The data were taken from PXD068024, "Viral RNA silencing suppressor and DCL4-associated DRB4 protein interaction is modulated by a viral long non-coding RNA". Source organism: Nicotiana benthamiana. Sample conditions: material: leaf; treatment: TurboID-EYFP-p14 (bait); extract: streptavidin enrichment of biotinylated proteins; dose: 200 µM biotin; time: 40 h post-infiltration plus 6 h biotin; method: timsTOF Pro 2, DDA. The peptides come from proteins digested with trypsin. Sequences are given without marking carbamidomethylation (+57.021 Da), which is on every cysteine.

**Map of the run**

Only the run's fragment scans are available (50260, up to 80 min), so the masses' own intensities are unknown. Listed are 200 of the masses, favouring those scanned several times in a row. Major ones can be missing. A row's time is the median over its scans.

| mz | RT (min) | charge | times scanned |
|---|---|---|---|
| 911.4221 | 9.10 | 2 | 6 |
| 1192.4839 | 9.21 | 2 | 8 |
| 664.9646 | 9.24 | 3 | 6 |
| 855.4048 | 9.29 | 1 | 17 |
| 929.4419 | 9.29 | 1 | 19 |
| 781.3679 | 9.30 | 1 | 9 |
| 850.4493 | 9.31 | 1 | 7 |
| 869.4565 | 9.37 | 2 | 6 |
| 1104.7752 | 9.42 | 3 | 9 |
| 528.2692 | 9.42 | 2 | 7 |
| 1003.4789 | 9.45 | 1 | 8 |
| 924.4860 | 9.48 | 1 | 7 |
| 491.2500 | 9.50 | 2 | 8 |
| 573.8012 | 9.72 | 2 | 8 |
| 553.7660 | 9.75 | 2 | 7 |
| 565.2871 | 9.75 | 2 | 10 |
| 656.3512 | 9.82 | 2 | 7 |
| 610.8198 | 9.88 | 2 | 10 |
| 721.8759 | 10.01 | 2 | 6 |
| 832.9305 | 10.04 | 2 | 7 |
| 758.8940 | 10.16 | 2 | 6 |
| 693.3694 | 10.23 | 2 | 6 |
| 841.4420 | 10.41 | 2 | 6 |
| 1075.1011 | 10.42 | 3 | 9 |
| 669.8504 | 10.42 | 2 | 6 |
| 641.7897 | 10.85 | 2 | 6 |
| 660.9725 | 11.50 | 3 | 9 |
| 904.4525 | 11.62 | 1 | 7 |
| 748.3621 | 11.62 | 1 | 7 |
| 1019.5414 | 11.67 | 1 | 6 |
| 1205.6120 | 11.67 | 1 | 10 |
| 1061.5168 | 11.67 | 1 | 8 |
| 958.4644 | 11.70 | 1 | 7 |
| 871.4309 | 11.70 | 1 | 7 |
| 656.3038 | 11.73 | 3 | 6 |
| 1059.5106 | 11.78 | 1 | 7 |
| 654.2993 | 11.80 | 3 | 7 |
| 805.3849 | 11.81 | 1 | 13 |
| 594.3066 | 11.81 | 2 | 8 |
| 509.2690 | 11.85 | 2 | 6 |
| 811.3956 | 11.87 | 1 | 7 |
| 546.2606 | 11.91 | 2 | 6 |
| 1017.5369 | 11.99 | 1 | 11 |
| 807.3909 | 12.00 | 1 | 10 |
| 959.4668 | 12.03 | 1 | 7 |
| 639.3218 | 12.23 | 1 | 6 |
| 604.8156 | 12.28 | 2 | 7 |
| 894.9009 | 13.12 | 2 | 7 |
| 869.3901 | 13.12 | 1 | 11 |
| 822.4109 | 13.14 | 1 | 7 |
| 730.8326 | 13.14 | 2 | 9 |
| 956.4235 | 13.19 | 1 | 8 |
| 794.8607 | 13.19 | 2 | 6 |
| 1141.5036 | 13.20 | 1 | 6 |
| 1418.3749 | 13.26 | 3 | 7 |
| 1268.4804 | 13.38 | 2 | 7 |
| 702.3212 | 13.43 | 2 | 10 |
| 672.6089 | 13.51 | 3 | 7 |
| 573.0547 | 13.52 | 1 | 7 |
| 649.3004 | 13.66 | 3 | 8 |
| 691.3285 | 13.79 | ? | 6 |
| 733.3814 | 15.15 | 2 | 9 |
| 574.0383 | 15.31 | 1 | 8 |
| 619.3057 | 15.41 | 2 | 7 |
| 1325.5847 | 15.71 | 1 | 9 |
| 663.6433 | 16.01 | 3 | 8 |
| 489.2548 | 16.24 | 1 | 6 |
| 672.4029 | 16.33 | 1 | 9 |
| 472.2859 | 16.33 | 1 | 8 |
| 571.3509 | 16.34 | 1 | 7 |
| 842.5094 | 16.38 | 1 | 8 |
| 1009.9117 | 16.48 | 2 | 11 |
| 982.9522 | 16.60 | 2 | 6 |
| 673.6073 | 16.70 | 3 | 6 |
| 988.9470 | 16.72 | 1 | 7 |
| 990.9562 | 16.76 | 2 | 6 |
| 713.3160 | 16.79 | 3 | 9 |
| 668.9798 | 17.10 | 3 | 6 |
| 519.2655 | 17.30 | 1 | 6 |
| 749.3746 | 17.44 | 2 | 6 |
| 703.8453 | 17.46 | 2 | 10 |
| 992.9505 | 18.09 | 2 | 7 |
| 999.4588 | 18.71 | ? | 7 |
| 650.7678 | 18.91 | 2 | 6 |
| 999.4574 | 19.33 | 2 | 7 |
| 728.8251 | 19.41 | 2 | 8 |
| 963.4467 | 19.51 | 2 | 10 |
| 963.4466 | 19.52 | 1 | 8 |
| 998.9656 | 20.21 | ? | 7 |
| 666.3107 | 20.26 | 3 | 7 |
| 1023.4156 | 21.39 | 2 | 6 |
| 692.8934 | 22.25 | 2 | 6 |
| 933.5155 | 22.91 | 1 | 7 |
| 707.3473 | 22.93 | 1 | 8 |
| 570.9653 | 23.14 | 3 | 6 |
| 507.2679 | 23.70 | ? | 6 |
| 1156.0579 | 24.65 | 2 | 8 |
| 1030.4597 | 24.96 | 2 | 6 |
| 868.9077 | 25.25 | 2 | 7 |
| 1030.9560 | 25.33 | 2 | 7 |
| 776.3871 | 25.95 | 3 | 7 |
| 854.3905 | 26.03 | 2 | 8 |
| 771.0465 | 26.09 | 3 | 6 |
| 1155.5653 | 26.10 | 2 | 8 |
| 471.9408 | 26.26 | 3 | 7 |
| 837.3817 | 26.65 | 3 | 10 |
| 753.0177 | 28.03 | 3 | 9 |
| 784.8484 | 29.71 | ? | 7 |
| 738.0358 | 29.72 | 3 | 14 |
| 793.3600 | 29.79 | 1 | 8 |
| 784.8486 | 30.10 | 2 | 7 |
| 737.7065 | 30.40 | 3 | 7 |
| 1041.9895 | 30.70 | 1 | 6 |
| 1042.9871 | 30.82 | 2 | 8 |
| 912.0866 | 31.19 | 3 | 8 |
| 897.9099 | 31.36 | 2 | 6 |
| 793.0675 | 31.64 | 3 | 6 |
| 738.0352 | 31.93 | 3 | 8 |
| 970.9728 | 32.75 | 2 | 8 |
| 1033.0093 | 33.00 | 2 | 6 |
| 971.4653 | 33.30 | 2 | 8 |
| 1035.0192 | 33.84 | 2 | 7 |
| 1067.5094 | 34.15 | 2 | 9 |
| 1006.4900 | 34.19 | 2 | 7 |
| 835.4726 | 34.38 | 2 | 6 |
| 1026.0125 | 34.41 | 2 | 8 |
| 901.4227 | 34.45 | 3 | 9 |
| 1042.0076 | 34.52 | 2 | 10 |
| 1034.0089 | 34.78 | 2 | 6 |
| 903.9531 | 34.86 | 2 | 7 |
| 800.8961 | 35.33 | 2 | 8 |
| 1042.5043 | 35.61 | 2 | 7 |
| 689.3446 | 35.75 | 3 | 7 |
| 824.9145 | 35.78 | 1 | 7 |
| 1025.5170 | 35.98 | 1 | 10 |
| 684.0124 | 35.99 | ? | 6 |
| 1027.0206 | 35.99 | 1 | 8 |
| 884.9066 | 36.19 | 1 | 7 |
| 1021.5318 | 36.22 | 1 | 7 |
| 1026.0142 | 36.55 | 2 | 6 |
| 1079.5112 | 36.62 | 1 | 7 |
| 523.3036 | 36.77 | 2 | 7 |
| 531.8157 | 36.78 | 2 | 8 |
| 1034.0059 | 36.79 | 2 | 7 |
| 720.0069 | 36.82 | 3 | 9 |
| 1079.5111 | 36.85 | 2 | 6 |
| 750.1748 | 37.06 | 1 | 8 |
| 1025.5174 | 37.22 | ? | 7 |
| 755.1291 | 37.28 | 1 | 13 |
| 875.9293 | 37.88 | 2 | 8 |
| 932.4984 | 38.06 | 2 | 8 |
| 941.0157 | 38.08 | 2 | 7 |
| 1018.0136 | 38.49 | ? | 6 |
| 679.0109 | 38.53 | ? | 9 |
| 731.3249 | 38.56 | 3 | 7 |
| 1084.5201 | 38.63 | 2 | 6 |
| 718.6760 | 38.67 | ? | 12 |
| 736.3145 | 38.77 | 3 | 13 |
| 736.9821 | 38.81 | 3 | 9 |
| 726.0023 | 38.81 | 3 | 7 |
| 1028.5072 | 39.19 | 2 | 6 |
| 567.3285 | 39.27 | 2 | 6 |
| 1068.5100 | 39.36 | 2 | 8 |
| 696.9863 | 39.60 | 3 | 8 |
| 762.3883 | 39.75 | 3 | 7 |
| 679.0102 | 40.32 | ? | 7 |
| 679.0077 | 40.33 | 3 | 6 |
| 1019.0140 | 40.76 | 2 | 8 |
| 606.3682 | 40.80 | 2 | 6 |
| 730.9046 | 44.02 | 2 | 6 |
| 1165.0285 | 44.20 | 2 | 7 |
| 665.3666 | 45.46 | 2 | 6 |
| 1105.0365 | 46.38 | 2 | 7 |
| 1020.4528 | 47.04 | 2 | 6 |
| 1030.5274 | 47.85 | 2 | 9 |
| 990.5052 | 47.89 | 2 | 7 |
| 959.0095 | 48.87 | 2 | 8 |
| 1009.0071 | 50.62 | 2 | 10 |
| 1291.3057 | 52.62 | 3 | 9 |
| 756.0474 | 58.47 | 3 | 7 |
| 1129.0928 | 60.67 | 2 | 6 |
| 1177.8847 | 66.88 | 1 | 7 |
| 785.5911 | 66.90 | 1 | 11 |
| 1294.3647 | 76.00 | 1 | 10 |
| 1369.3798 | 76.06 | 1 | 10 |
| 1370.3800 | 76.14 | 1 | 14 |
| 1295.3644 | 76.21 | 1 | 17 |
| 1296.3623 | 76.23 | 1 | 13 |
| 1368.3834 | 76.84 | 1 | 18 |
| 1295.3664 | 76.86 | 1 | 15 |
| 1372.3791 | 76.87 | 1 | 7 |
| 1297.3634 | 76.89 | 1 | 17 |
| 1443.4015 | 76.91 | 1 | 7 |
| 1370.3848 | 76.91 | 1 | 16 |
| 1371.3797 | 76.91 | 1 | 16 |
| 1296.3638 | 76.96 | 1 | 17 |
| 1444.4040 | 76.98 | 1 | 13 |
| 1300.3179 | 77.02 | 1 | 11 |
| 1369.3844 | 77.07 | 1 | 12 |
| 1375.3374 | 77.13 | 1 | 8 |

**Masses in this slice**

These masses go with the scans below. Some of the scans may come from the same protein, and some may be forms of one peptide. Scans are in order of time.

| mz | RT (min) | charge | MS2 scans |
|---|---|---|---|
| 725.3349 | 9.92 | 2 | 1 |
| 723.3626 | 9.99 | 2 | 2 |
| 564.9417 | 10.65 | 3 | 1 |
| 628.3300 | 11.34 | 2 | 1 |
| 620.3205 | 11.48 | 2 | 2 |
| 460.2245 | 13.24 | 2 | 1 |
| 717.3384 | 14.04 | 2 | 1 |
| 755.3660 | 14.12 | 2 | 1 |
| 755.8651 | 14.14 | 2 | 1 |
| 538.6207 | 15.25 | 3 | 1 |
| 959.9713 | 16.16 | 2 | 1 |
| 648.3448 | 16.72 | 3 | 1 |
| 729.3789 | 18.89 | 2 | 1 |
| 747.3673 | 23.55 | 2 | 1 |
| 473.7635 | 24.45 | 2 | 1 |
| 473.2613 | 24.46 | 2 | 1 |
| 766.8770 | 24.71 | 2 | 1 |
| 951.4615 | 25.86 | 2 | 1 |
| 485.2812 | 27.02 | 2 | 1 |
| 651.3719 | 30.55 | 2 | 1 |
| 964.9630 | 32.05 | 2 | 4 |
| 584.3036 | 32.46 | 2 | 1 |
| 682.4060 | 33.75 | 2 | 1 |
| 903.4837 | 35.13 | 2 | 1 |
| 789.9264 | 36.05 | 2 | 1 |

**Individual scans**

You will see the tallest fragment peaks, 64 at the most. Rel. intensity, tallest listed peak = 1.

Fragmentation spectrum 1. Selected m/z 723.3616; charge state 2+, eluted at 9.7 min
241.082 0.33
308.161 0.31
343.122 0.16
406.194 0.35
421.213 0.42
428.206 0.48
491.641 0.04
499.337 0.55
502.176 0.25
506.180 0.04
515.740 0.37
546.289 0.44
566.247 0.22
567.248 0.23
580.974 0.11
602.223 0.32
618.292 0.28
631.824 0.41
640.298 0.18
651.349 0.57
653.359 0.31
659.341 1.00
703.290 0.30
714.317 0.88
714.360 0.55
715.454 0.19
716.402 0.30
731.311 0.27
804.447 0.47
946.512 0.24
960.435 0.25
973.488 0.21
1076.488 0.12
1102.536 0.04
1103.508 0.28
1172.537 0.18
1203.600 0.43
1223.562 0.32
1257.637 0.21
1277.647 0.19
Fragment annotation: y4+ 499.337 | precursor-H2O++ 714.360 | y10+ 1203.600 | b6+ 731.311 | y8+ 973.488 | y9+ 1102.536
Peptide: ELTEEESEVRPK (moderate)

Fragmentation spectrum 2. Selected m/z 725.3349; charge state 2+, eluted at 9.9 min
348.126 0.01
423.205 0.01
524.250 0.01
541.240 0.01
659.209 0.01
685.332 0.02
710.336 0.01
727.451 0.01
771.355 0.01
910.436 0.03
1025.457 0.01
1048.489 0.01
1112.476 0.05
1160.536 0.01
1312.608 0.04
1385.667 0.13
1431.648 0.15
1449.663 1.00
Fragment annotation: precursor+ 1449.663 | y10+ 1112.476 | y12+ 1312.608 | y8+ 910.436 | y9+ 1025.457 | y3+ 423.205 | y4+ 524.250 | y10-CH4SO+ 1048.489
Peptide: HSLSDGSLETM(ox)TR (strong)

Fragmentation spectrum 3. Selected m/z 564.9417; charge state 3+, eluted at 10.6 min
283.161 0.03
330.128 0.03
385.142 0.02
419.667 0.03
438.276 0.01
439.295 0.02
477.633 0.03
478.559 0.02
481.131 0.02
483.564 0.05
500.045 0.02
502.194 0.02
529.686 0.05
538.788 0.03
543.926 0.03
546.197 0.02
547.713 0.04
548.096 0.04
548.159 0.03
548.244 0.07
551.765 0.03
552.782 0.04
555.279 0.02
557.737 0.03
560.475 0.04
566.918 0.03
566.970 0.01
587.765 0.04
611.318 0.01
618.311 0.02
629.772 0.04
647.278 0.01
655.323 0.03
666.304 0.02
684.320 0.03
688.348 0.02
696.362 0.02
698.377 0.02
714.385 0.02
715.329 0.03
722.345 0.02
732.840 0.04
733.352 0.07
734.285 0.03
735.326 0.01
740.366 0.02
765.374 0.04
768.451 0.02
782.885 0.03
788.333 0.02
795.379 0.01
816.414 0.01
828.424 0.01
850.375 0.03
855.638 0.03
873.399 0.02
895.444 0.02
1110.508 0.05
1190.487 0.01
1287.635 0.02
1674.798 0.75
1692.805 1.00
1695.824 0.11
Fragment annotation: precursor+ 1692.805 | y11++ 732.840 | y8-H2O++ 551.765 | b6-H2O+ 684.320 | y5-H2O+ 696.362 | b5-H2O+ 555.279 | y5+ 714.385 | y3+ 438.276 | y6+ 828.424
Peptide: EVSKEEYNEFYKK (moderate)

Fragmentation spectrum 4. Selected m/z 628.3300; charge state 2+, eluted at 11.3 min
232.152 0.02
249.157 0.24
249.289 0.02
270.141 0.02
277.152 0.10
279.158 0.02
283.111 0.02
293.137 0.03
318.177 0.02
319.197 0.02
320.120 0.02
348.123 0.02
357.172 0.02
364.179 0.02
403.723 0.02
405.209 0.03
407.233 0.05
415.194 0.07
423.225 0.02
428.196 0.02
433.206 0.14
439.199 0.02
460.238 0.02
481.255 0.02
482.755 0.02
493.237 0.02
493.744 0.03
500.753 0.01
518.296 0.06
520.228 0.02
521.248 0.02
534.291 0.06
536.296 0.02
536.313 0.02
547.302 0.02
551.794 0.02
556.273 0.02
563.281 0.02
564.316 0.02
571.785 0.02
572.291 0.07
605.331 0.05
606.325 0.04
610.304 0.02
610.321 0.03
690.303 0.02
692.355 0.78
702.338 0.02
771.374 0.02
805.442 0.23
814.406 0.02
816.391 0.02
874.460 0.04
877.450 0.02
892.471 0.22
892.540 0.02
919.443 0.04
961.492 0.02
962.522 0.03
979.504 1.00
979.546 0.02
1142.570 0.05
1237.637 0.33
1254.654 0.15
Fragment annotation: y10+ 979.504 | y7+ 692.355 | a2+ 249.157 | y8+ 805.442 | y9+ 892.471 | b4-H2O+ 433.206 | b2+ 277.152 | y5+ 534.291 | y11+ 1142.570 | y6+ 605.331 | y9-H2O+ 874.460 | b9-H2O+ 919.443 | y11-NH3++ 563.281 | y3+ 319.197 | y10-H2O+ 961.492 | y11++ 571.785 | y10-H2O++ 481.255
Peptide: LYSSISAQSTAK (very strong)

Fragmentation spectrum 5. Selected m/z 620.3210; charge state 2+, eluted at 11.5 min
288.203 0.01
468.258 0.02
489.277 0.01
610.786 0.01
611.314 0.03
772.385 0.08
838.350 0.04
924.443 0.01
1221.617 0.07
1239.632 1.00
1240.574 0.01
Fragment annotation: precursor+ 1239.632 | y6+ 772.385 | precursor-H2O++ 611.314 | b4+ 468.258 | y2+ 288.203
Peptide: RPVDPEEELR (weak)

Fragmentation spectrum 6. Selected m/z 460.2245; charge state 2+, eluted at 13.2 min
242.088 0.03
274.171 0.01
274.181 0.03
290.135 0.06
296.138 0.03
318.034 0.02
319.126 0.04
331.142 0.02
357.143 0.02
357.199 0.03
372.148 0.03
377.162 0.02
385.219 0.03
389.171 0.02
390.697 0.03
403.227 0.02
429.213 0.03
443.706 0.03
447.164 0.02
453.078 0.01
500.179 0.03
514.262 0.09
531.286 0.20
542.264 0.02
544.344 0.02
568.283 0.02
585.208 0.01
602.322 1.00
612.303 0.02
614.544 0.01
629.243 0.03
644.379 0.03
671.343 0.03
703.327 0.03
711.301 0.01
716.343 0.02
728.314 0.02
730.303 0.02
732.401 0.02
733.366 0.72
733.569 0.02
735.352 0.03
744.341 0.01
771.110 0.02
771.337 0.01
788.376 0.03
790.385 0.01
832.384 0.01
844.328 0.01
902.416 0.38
Fragment annotation: y5+ 602.322 | y6+ 733.366 | y4+ 531.286 | y4-NH3+ 514.262 | a2+ 290.135 | b5-NH3+ 629.243 | y3-H2O+ 385.219 | y6-NH3+ 716.343 | internal MAQ 331.142 | y3+ 403.227 | b6-NH3+ 728.314
Peptide: WMAQEVR (strong)

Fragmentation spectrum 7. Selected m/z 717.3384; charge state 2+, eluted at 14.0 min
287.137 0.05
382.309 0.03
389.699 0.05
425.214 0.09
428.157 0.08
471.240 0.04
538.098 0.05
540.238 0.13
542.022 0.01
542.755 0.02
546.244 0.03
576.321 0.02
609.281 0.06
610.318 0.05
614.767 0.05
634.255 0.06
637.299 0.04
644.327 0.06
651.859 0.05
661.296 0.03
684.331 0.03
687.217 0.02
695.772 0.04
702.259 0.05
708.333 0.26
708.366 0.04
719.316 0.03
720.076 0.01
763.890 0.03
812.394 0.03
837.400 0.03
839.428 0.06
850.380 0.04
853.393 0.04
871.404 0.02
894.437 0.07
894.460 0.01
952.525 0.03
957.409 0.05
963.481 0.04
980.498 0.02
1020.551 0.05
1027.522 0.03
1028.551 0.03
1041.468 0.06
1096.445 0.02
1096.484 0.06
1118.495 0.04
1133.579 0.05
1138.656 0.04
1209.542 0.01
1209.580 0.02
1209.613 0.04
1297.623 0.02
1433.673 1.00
Fragment annotation: precursor+ 1433.673 | precursor-H2O++ 708.333 | b5+ 540.238 | b4+ 425.214 | y8+ 894.437 | y10+ 1096.484 | y5+ 637.299 | y7+ 837.400 | y11+ 1209.580
Peptide: HSLSDGSLETMTR (very strong)

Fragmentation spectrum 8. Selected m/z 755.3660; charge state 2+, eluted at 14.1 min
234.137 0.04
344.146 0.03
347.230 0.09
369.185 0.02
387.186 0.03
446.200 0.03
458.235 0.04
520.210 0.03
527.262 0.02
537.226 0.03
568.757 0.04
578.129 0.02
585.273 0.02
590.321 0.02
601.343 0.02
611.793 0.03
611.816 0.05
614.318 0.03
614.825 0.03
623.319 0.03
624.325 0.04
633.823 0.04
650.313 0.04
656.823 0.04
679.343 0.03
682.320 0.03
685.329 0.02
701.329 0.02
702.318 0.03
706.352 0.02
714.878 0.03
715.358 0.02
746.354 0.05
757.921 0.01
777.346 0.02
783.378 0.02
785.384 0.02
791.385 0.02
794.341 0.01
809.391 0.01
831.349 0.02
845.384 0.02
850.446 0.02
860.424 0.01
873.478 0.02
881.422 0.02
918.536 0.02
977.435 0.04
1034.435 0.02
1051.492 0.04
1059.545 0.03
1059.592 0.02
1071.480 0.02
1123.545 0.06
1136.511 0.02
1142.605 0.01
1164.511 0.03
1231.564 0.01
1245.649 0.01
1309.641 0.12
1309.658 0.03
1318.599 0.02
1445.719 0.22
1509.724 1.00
Fragment annotation: precursor+ 1509.724 | y11+ 1309.641 | y3+ 347.230 | y9+ 1123.545 | y10++ 611.816 | precursor-H2O++ 746.354 | b9+ 977.435 | y9-CH4SO+ 1059.545 | b12++ 682.320 | b4+ 387.186 | b8-NH3+ 831.349 | y6-H2O+ 791.385 | y11-CH4SO+ 1245.649 | y6+ 809.391
Peptide: AESVADKM(ox)EWLSK (very strong)

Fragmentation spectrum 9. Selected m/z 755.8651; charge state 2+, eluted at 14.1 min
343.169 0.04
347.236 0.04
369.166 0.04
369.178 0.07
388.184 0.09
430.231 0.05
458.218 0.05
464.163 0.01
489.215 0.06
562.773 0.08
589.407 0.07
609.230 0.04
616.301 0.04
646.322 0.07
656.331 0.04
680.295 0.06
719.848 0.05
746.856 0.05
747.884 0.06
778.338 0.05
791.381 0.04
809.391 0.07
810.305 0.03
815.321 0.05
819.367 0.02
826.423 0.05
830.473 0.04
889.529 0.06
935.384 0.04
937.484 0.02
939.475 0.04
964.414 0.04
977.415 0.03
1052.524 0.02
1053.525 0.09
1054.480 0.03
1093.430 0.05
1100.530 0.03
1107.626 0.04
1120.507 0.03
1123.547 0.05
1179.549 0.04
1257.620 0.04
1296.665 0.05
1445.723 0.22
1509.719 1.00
Fragment annotation: precursor+ 1509.719 | y8+ iso1 1053.525 | y11-H2O++ 646.322 | b4-H2O+ 369.178 | y6+ 809.391 | b9++ 489.215 | a5+ 430.231 | y9+ 1123.547 | y12++ 719.848 | precursor-NH3++ 746.856 | b5+ 458.218 | y6-H2O+ 791.381 | b9+ 977.415 | y8+ 1052.524 | y7+ 937.484
Peptide: AESVADKM(ox)EWLSK at M+1 (very strong)

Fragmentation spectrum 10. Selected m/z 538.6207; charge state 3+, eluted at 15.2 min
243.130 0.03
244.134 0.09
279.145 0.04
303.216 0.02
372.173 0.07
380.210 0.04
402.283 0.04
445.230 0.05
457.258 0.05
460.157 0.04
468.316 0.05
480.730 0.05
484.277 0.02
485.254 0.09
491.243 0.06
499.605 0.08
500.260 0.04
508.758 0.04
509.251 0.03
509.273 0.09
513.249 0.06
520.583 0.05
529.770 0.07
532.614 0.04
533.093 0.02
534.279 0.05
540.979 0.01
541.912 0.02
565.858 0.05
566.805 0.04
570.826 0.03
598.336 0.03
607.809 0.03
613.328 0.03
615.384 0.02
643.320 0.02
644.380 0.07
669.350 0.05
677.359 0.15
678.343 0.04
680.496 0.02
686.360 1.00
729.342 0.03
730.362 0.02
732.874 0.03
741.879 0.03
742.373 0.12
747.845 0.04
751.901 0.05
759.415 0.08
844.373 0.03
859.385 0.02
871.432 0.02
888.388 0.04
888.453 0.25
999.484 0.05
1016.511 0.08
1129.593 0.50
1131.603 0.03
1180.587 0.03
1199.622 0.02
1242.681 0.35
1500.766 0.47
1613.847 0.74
Fragment annotation: y11++ 686.360 | precursor+ 1613.847 | y9+ 1129.593 | y12+ 1500.766 | y10+ 1242.681 | y7+ 888.453 | y11-H2O++ 677.359 | y6-NH3+ 742.373 | b4+ 485.254 | y8+ 1016.511 | y6+ 759.415 | y5+ 644.380 | b3+ 372.173 | y8-NH3+ 999.484 | y6++ 380.210 | y8++ 508.758 | precursor-H2O+++ 532.614 | y3+ 402.283 | b2+ 243.130 | y12-H2O++ 741.879 | b5+ 598.336 | y10-NH3++ 613.328 | y2+ 303.216 | y7-NH3+ 871.432 | internal ELLQ 484.277
Peptide: IEELLQEDQNVKR (very strong)

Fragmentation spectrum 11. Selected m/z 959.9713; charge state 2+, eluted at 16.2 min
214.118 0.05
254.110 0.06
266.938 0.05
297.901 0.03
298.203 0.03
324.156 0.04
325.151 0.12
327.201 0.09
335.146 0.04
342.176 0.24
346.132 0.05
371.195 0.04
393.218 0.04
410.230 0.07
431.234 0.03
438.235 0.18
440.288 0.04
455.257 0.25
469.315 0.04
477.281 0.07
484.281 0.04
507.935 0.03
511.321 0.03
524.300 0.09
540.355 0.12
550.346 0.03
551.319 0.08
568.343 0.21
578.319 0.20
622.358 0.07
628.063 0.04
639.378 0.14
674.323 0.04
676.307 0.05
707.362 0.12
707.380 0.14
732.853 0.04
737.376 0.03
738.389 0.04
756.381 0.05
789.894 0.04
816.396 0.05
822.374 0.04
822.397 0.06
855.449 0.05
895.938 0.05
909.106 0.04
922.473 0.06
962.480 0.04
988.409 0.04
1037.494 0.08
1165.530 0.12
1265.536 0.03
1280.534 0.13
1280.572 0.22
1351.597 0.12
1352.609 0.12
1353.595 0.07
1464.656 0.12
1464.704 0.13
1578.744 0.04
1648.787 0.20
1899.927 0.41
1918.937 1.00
Fragment annotation: precursor+ 1918.937 | b5+ 455.257 | b4+ 342.176 | y11+ 1280.572 | b6+ 568.343 | y15+ 1648.787 | y5+ 578.319 | b5-NH3+ 438.235 | b7+ 639.378 | y13+ 1464.704 | y10+ 1165.530 | y12+ iso1 1352.609 | y12+ 1351.597 | y6+ 707.362 | b4-NH3+ 325.151 | internal AAAL 327.201 | b6-NH3+ 551.319 | y4+ 477.281 | b7-NH3+ 622.358 | y7+ 822.397 | b3-NH3+ 254.110 | y17++ 895.938 | internal AAA 214.118 | y12++ 676.307 | y15-NH3++ 816.396 | y13++ 732.853 | b8-NH3+ 737.376
Peptide: QAAALLADEDVDETSSKR (very strong)

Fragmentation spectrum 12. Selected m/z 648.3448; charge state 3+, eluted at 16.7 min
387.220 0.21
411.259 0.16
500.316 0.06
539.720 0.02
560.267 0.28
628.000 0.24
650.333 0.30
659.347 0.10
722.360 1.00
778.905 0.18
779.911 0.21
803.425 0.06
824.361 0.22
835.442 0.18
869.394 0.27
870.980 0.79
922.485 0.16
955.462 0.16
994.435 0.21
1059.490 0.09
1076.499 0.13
Fragment annotation: y14++ 722.360 | y17++ 870.980 | y12++ 650.333 | b4+ 387.220 | y15++ 778.905 | y16++ 835.442 | b5+ 500.316 | y8+ 803.425
Peptide: TTALLGSDRPQNSLPSASK (strong)

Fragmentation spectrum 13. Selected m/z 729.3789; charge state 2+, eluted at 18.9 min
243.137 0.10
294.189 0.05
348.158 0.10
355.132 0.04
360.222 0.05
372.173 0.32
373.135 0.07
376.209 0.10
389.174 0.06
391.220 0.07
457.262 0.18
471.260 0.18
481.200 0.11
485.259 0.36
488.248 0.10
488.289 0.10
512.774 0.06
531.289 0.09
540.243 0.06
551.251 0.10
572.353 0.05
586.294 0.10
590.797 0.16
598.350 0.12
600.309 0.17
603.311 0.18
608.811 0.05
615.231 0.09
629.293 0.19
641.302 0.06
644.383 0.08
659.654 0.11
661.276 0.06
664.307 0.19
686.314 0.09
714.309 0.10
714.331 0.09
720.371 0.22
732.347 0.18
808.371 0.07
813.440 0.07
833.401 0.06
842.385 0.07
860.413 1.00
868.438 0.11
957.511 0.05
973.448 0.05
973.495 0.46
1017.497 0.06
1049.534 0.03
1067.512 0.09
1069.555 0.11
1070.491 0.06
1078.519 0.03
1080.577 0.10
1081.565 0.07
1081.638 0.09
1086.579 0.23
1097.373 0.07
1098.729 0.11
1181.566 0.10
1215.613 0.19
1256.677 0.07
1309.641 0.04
Against scan 10, the neutral mass is about 156.10 Da lighter. The peaks in common include that scan's b2+, b3+, b4+ and b5+. Moved by the same mass: scan 10's y5+ to 488.289 (y4+ here), y6+ to 603.311 (y5+ here), y7+ to 732.347 (y6+ here), y8+ to 860.413 (y7+ here), y9+ to 973.495 (y8+ here).
Fragment annotation: y7+ 860.413 | y8+ 973.495 | b4+ 485.259 | b3+ 372.173 | y9+ 1086.579 | precursor-H2O++ 720.371 | y10+ 1215.613 | y4-NH3+ 471.260 | y5+ 603.311 | a4+ 457.262 | y6+ 732.347 | b5+ 598.350 | y9-NH3+ 1069.555 | b2+ 243.137 | y4+ 488.289 | y5-NH3+ 586.294 | y6-H2O+ 714.331 | y7-H2O+ 842.385 | internal QED 373.135 | y3+ 360.222
Peptide: IEELLQEDQNVK (very strong)

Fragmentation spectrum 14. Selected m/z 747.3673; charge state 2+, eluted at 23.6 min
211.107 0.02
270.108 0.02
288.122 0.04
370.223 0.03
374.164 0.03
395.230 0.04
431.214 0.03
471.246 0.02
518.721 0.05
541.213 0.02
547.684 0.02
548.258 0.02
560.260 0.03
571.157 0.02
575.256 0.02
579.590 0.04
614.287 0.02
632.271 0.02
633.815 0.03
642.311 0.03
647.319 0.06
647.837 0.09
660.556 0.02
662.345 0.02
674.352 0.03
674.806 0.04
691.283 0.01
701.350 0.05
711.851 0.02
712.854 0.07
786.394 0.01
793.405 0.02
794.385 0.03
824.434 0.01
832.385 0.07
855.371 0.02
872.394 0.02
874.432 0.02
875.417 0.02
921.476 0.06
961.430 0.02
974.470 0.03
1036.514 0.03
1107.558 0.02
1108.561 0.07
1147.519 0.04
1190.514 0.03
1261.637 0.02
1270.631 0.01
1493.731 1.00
Compared with scan 8, the neutral mass is about 16.00 Da lighter. Moved by the same mass: that scan's b9+ to 961.430, y6+ to 793.405, y9+ to 1107.558.
Fragment annotation: precursor+ 1493.731 | b8+ 832.385 | y7+ 921.476 | y11++ 647.319 | b7+ 701.350 | b10+ 1147.519 | b3+ 288.122 | y8+ 1036.514 | y12++ 711.851 | b3-H2O+ 270.108 | y9+ 1107.558 | y6+ 793.405 | y5+ 662.345 | b9+ 961.430
Peptide: AESVADKMEWLSK (very strong)

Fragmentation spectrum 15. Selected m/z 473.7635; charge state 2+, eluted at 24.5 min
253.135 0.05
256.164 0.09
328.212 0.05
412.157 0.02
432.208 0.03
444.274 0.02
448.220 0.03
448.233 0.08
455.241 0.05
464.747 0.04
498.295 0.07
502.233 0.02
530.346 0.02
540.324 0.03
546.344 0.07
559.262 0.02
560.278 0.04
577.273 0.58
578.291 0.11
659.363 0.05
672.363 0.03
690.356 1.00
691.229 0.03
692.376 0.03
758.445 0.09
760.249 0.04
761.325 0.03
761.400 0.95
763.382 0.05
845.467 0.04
Fragment annotation: y5+ 690.356 | y6+ 761.400 | y4+ 577.273 | b3+ 256.164 | y3+ 448.233 | b5+ 498.295 | precursor-NH3++ 464.747 | y4-H2O+ 559.262
Peptide: ALALELCR at M+1 (very strong)

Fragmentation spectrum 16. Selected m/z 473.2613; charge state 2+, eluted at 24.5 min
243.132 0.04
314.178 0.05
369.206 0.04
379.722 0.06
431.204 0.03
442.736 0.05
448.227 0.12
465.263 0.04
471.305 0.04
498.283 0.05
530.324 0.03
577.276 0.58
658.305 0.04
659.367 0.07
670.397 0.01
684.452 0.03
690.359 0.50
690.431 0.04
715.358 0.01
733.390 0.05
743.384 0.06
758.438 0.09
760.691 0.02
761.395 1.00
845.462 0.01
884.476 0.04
Fragment annotation: y6+ 761.395 | y4+ 577.276 | y5+ 690.359 | y3+ 448.227 | y6-H2O+ 743.384 | b5+ 498.283 | internal LE 243.132 | y3-NH3+ 431.204
Peptide: ALALELCR (very strong)

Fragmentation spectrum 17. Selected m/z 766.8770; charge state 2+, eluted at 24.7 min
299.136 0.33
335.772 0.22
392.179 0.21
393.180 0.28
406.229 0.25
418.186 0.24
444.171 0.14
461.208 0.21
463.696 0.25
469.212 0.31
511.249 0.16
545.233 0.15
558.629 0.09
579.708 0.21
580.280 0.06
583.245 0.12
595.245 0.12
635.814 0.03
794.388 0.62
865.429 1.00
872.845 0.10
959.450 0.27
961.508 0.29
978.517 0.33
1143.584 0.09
Fragment annotation: y9+ 865.429 | y8+ 794.388 | y10+ 978.517 | y4+ 406.229 | b3+ 392.179
Peptide: DIYYIASDSVTSAK (strong)

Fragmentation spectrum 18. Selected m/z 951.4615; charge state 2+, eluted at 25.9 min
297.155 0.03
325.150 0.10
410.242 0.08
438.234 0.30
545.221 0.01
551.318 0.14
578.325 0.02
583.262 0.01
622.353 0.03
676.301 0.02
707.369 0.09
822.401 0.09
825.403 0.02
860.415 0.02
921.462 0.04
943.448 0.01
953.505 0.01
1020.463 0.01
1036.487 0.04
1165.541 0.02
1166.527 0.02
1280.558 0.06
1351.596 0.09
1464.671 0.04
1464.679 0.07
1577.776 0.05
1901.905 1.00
Compared with scan 11, the neutral mass is about 17.02 Da lighter. Shared peaks include that scan's y5+, y6+, y7+, y10+, y11+, y12+, y12++ and y13+. Shifted by that mass: scan 11's b4+ to 325.150, b5+ to 438.234, b6+ to 551.318, b7+ to 622.353.
Fragment annotation: precursor+ 1901.905 | b5+ 438.234 | b6+ 551.318 | b4+ 325.150 | y12+ 1351.596 | y6+ 707.369 | y7+ 822.401 | a5+ 410.242 | y13+ 1464.679 | y11+ 1280.558 | y14+ 1577.776 | y9+ 1036.487 | y8+ 921.462 | b7+ 622.353 | a4+ 297.155 | y5+ 578.325 | y10+ 1165.541 | y12++ 676.301 | y16++ 860.415
Peptide: (pyro)-QAAALLADEDVDETSSKR (very strong)

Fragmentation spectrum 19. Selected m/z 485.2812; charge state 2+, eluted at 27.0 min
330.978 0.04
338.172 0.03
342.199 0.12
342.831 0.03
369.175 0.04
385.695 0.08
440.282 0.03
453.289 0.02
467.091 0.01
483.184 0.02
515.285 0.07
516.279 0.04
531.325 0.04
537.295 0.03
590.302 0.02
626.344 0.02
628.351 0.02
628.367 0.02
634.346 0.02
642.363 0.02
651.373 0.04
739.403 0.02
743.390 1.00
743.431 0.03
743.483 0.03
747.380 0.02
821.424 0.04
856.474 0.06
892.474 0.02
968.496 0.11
Fragment annotation: y7+ 743.390 | b3+ 342.199 | y5+ 515.285 | y8+ 856.474 | internal PGVD 369.175 | y6+ 628.367
Peptide: LIDLPGVDK (very strong)

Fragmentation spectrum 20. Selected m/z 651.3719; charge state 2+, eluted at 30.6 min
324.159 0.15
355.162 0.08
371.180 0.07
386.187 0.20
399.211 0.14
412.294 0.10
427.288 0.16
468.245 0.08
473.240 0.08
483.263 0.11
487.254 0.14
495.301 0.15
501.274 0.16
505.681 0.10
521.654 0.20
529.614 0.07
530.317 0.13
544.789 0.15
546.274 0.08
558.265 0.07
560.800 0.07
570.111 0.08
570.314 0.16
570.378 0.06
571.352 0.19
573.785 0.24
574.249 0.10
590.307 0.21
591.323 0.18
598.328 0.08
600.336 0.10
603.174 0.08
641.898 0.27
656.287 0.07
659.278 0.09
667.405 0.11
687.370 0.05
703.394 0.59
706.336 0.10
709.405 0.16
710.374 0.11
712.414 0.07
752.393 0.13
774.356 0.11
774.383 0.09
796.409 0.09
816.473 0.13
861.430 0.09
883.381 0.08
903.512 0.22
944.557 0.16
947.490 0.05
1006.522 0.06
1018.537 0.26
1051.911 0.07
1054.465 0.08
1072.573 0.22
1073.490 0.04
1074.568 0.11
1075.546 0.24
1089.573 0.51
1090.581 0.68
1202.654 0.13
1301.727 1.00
Fragment annotation: precursor+ 1301.727 | y10+ iso1 1090.581 | y6+ 703.394 | y10+ 1089.573 | y9+ 1018.537 | y8+ 903.512 | y5+ 590.307 | y11+ 1202.654 | y7+ 816.473 | b5-H2O+ 468.245 | b7+ 712.414
Peptide: VIADSIINLSEK (very strong)

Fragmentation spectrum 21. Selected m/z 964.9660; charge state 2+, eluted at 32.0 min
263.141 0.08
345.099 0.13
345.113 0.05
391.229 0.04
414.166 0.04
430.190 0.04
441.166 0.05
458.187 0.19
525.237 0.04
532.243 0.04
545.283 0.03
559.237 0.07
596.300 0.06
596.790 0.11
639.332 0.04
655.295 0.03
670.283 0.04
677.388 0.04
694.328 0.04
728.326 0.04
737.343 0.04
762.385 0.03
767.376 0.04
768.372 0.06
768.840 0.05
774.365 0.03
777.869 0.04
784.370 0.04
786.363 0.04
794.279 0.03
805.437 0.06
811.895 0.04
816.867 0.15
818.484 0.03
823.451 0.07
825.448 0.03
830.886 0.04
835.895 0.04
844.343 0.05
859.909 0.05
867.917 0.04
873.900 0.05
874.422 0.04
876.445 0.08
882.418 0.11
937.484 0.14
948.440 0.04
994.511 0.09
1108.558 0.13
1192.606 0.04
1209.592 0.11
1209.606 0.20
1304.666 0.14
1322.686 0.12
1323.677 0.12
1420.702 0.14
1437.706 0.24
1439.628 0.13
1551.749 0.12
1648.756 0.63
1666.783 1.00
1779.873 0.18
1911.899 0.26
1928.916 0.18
Fragment annotation: no ion series assigned
Peptide: no confident match

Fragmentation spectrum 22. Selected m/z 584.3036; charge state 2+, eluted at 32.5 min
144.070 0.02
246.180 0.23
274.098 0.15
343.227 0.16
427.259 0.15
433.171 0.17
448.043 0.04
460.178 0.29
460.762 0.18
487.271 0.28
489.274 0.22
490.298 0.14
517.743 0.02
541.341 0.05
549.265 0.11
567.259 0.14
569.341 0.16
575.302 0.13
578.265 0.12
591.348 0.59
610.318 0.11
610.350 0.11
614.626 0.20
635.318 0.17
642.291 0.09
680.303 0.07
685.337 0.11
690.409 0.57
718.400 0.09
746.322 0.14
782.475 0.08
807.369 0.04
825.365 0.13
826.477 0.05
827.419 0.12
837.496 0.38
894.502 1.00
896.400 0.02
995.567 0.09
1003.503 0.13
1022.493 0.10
Fragment annotation: y8+ 894.502 | y5+ 591.348 | y6+ 690.409 | y7+ 837.496 | b5-H2O+ 460.178 | y2+ 246.180 | y9-H2O++ 489.274 | y3+ 343.227 | b3+ 274.098 | y4+ 490.298 | b8+ 825.365 | precursor-H2O++ 575.302 | b10-H2O+ 1003.503 | y9+ 995.567 | b8-H2O+ 807.369
Peptide: DGTGFVTFPVK (very strong)

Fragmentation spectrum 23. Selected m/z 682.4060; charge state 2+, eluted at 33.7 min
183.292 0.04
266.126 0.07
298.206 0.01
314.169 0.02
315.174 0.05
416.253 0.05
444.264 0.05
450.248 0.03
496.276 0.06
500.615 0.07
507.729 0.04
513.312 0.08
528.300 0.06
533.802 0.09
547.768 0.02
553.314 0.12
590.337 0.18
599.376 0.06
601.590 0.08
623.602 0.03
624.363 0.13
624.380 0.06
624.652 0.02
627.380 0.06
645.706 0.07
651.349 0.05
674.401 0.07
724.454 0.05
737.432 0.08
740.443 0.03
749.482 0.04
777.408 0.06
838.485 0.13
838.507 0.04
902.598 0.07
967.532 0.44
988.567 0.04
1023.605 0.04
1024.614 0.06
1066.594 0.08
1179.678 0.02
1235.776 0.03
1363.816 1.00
Fragment annotation: y8+ 967.532 | y10++ 590.337 | y5+ 624.363 | y7+ 838.485 | y4+ 553.314 | y9++ 533.802 | y9+ 1066.594 | y6+ 737.432 | b6+ 627.380 | a6+ 599.376 | y3+ 416.253 | b7+ 740.443 | y10+ 1179.678 | b3+ 298.206
Peptide: LALVETLAHQIR (very strong)

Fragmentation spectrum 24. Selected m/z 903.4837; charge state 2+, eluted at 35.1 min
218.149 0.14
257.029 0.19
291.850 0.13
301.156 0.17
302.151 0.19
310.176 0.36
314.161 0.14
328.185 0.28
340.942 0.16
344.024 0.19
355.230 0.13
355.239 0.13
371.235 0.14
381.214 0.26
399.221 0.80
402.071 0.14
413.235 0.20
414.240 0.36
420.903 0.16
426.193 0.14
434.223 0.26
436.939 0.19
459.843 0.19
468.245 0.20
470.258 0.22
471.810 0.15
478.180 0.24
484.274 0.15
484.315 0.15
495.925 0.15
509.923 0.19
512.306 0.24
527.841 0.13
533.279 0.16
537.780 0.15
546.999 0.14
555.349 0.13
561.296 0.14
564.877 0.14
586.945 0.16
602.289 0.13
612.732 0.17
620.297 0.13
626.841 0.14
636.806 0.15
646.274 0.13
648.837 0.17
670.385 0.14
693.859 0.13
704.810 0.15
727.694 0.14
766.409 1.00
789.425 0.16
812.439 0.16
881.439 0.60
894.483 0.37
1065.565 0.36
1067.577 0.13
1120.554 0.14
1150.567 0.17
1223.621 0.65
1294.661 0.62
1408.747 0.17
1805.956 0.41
Fragment annotation: y7+ 766.409 | b4+ 399.221 | y12+ 1223.621 | y13+ 1294.661 | y8+ 881.439 | precursor+ 1805.956 | precursor-H2O++ 894.483 | y10+ 1065.565 | b3-H2O+ 310.176 | b3+ 328.185 | b4-H2O+ 381.214 | y4+ 434.223 | b5+ 512.306 | y16++ 789.425 | y10++ 533.279 | b9+ 812.439 | y2+ 218.149 | b7+ 670.385 | internal VAIA 355.230
Peptide: EVVAIASAALDGFKTDAK (very strong)

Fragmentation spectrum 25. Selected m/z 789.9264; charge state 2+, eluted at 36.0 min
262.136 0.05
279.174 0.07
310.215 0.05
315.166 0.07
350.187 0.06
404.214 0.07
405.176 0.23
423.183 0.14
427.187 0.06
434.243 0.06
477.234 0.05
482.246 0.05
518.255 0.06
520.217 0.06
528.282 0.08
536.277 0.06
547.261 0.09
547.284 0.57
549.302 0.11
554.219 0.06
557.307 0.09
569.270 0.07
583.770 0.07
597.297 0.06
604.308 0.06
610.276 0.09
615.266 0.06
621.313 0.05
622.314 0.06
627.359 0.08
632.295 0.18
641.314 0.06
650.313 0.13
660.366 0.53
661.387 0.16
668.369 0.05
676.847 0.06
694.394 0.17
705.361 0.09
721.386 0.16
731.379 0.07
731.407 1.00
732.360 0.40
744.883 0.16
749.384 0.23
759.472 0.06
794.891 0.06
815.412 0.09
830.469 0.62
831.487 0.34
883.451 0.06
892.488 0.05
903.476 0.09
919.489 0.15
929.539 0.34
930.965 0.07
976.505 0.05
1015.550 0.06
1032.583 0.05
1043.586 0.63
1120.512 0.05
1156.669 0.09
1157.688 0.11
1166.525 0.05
Fragment annotation: y9+ 731.407 | y12+ 1043.586 | y10+ 830.469 | y7+ 547.284 | y8+ 660.366 | b7-NH3+ 732.360 | y11+ 929.539 | b4-H2O+ 405.176 | b7+ 749.384 | b6-H2O+ 632.295 | y15-NH3++ 694.394 | a7+ 721.386 | b9+ 919.489 | b4+ 423.183 | b6+ 650.313 | y13+ 1156.669 | y4-NH3+ 315.166 | b7-H2O+ 731.379 | b5-H2O+ 518.255 | b10-NH3+ 1015.550 | b5+ 536.277 | b10+ 1032.583
Peptide: SSTFLNVVAIGGTGAGK (strong)

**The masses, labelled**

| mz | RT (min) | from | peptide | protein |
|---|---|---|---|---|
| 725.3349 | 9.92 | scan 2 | HSLSDGSLETM(ox)TR | dynamin GTPase (A0A1U7W067) |
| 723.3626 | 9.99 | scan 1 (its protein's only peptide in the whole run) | ELTEEESEVRPK (uncertain) | Nitric oxide synthase (A0A1U7VUW6), if the peptide is right (rests on one peptide) |
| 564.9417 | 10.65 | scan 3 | EVSKEEYNEFYKK (uncertain) | Heat shock protein 83 (A0A1U7YJI2), if the peptide is right |
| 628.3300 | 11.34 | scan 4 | LYSSISAQSTAK | dynamin GTPase (A0A1U7W067) |
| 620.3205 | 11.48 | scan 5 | RPVDPEEELR (uncertain) | dynamin GTPase (A0A1U7W067), if the peptide is right |
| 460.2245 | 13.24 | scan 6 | WMAQEVR | dynamin GTPase (A0A1U7W067) |
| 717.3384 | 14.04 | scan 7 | HSLSDGSLETMTR | dynamin GTPase (A0A1U7W067) |
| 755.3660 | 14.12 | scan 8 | AESVADKM(ox)EWLSK | dynamin GTPase (A0A1U7W067) |
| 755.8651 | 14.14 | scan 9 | AESVADKM(ox)EWLSK at M+1 | dynamin GTPase (A0A1U7W067) |
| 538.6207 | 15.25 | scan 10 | IEELLQEDQNVKR | dynamin GTPase (A0A1U7W067) |
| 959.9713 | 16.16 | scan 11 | QAAALLADEDVDETSSKR | dynamin GTPase (A0A1U7W067) |
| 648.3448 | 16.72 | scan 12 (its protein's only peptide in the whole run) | TTALLGSDRPQNSLPSASK | CLK4-associating serine/arginine rich protein isoform X1 (A0A1U7XHV3) (rests on one peptide) |
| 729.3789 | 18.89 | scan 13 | IEELLQEDQNVK | dynamin GTPase (A0A1U7W067) |
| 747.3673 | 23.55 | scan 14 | AESVADKMEWLSK | dynamin GTPase (A0A1U7W067) |
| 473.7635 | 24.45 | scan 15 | ALALELCR at M+1 | dynamin GTPase (A0A1U7W067) |
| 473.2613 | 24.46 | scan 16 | ALALELCR | dynamin GTPase (A0A1U7W067) |
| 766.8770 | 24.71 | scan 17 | DIYYIASDSVTSAK | Heat shock protein 83 (A0A1U7YJI2) |
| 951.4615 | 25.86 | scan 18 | (pyro)-QAAALLADEDVDETSSKR | dynamin GTPase (A0A1U7W067) |
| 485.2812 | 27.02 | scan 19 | LIDLPGVDK | dynamin GTPase (A0A1U7W067) |
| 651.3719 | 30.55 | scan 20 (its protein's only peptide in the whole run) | VIADSIINLSEK | histone deacetylase (A0A1U7YNG0) (rests on one peptide) |
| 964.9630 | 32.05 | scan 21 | unassigned | - |
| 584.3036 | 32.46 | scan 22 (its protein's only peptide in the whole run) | DGTGFVTFPVK | DNA-directed RNA polymerase subunit (A0A1U7WZN0) (rests on one peptide) |
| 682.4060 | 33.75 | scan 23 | LALVETLAHQIR | dynamin GTPase (A0A1U7W067) |
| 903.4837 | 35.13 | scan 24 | EVVAIASAALDGFKTDAK | dynamin GTPase (A0A1U7W067) |
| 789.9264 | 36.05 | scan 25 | SSTFLNVVAIGGTGAGK | dynamin GTPase (A0A1U7W067) |

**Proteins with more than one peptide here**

- Scans 2, 4, 6, 7, 8, 9, 10, 11, 13, 14, 15, 16, 18, 19, 23, 24 and 25: 12 peptides of dynamin GTPase (LOC104223654, A0A1U7W067, Nicotiana sylvestris). These scans cover residues 16-50, 139-147, 283-294, 335-342, 458-475, 680-692, 714-726, 737-743 and 777-801 of its 916 residues. Scan 5 may belong here too.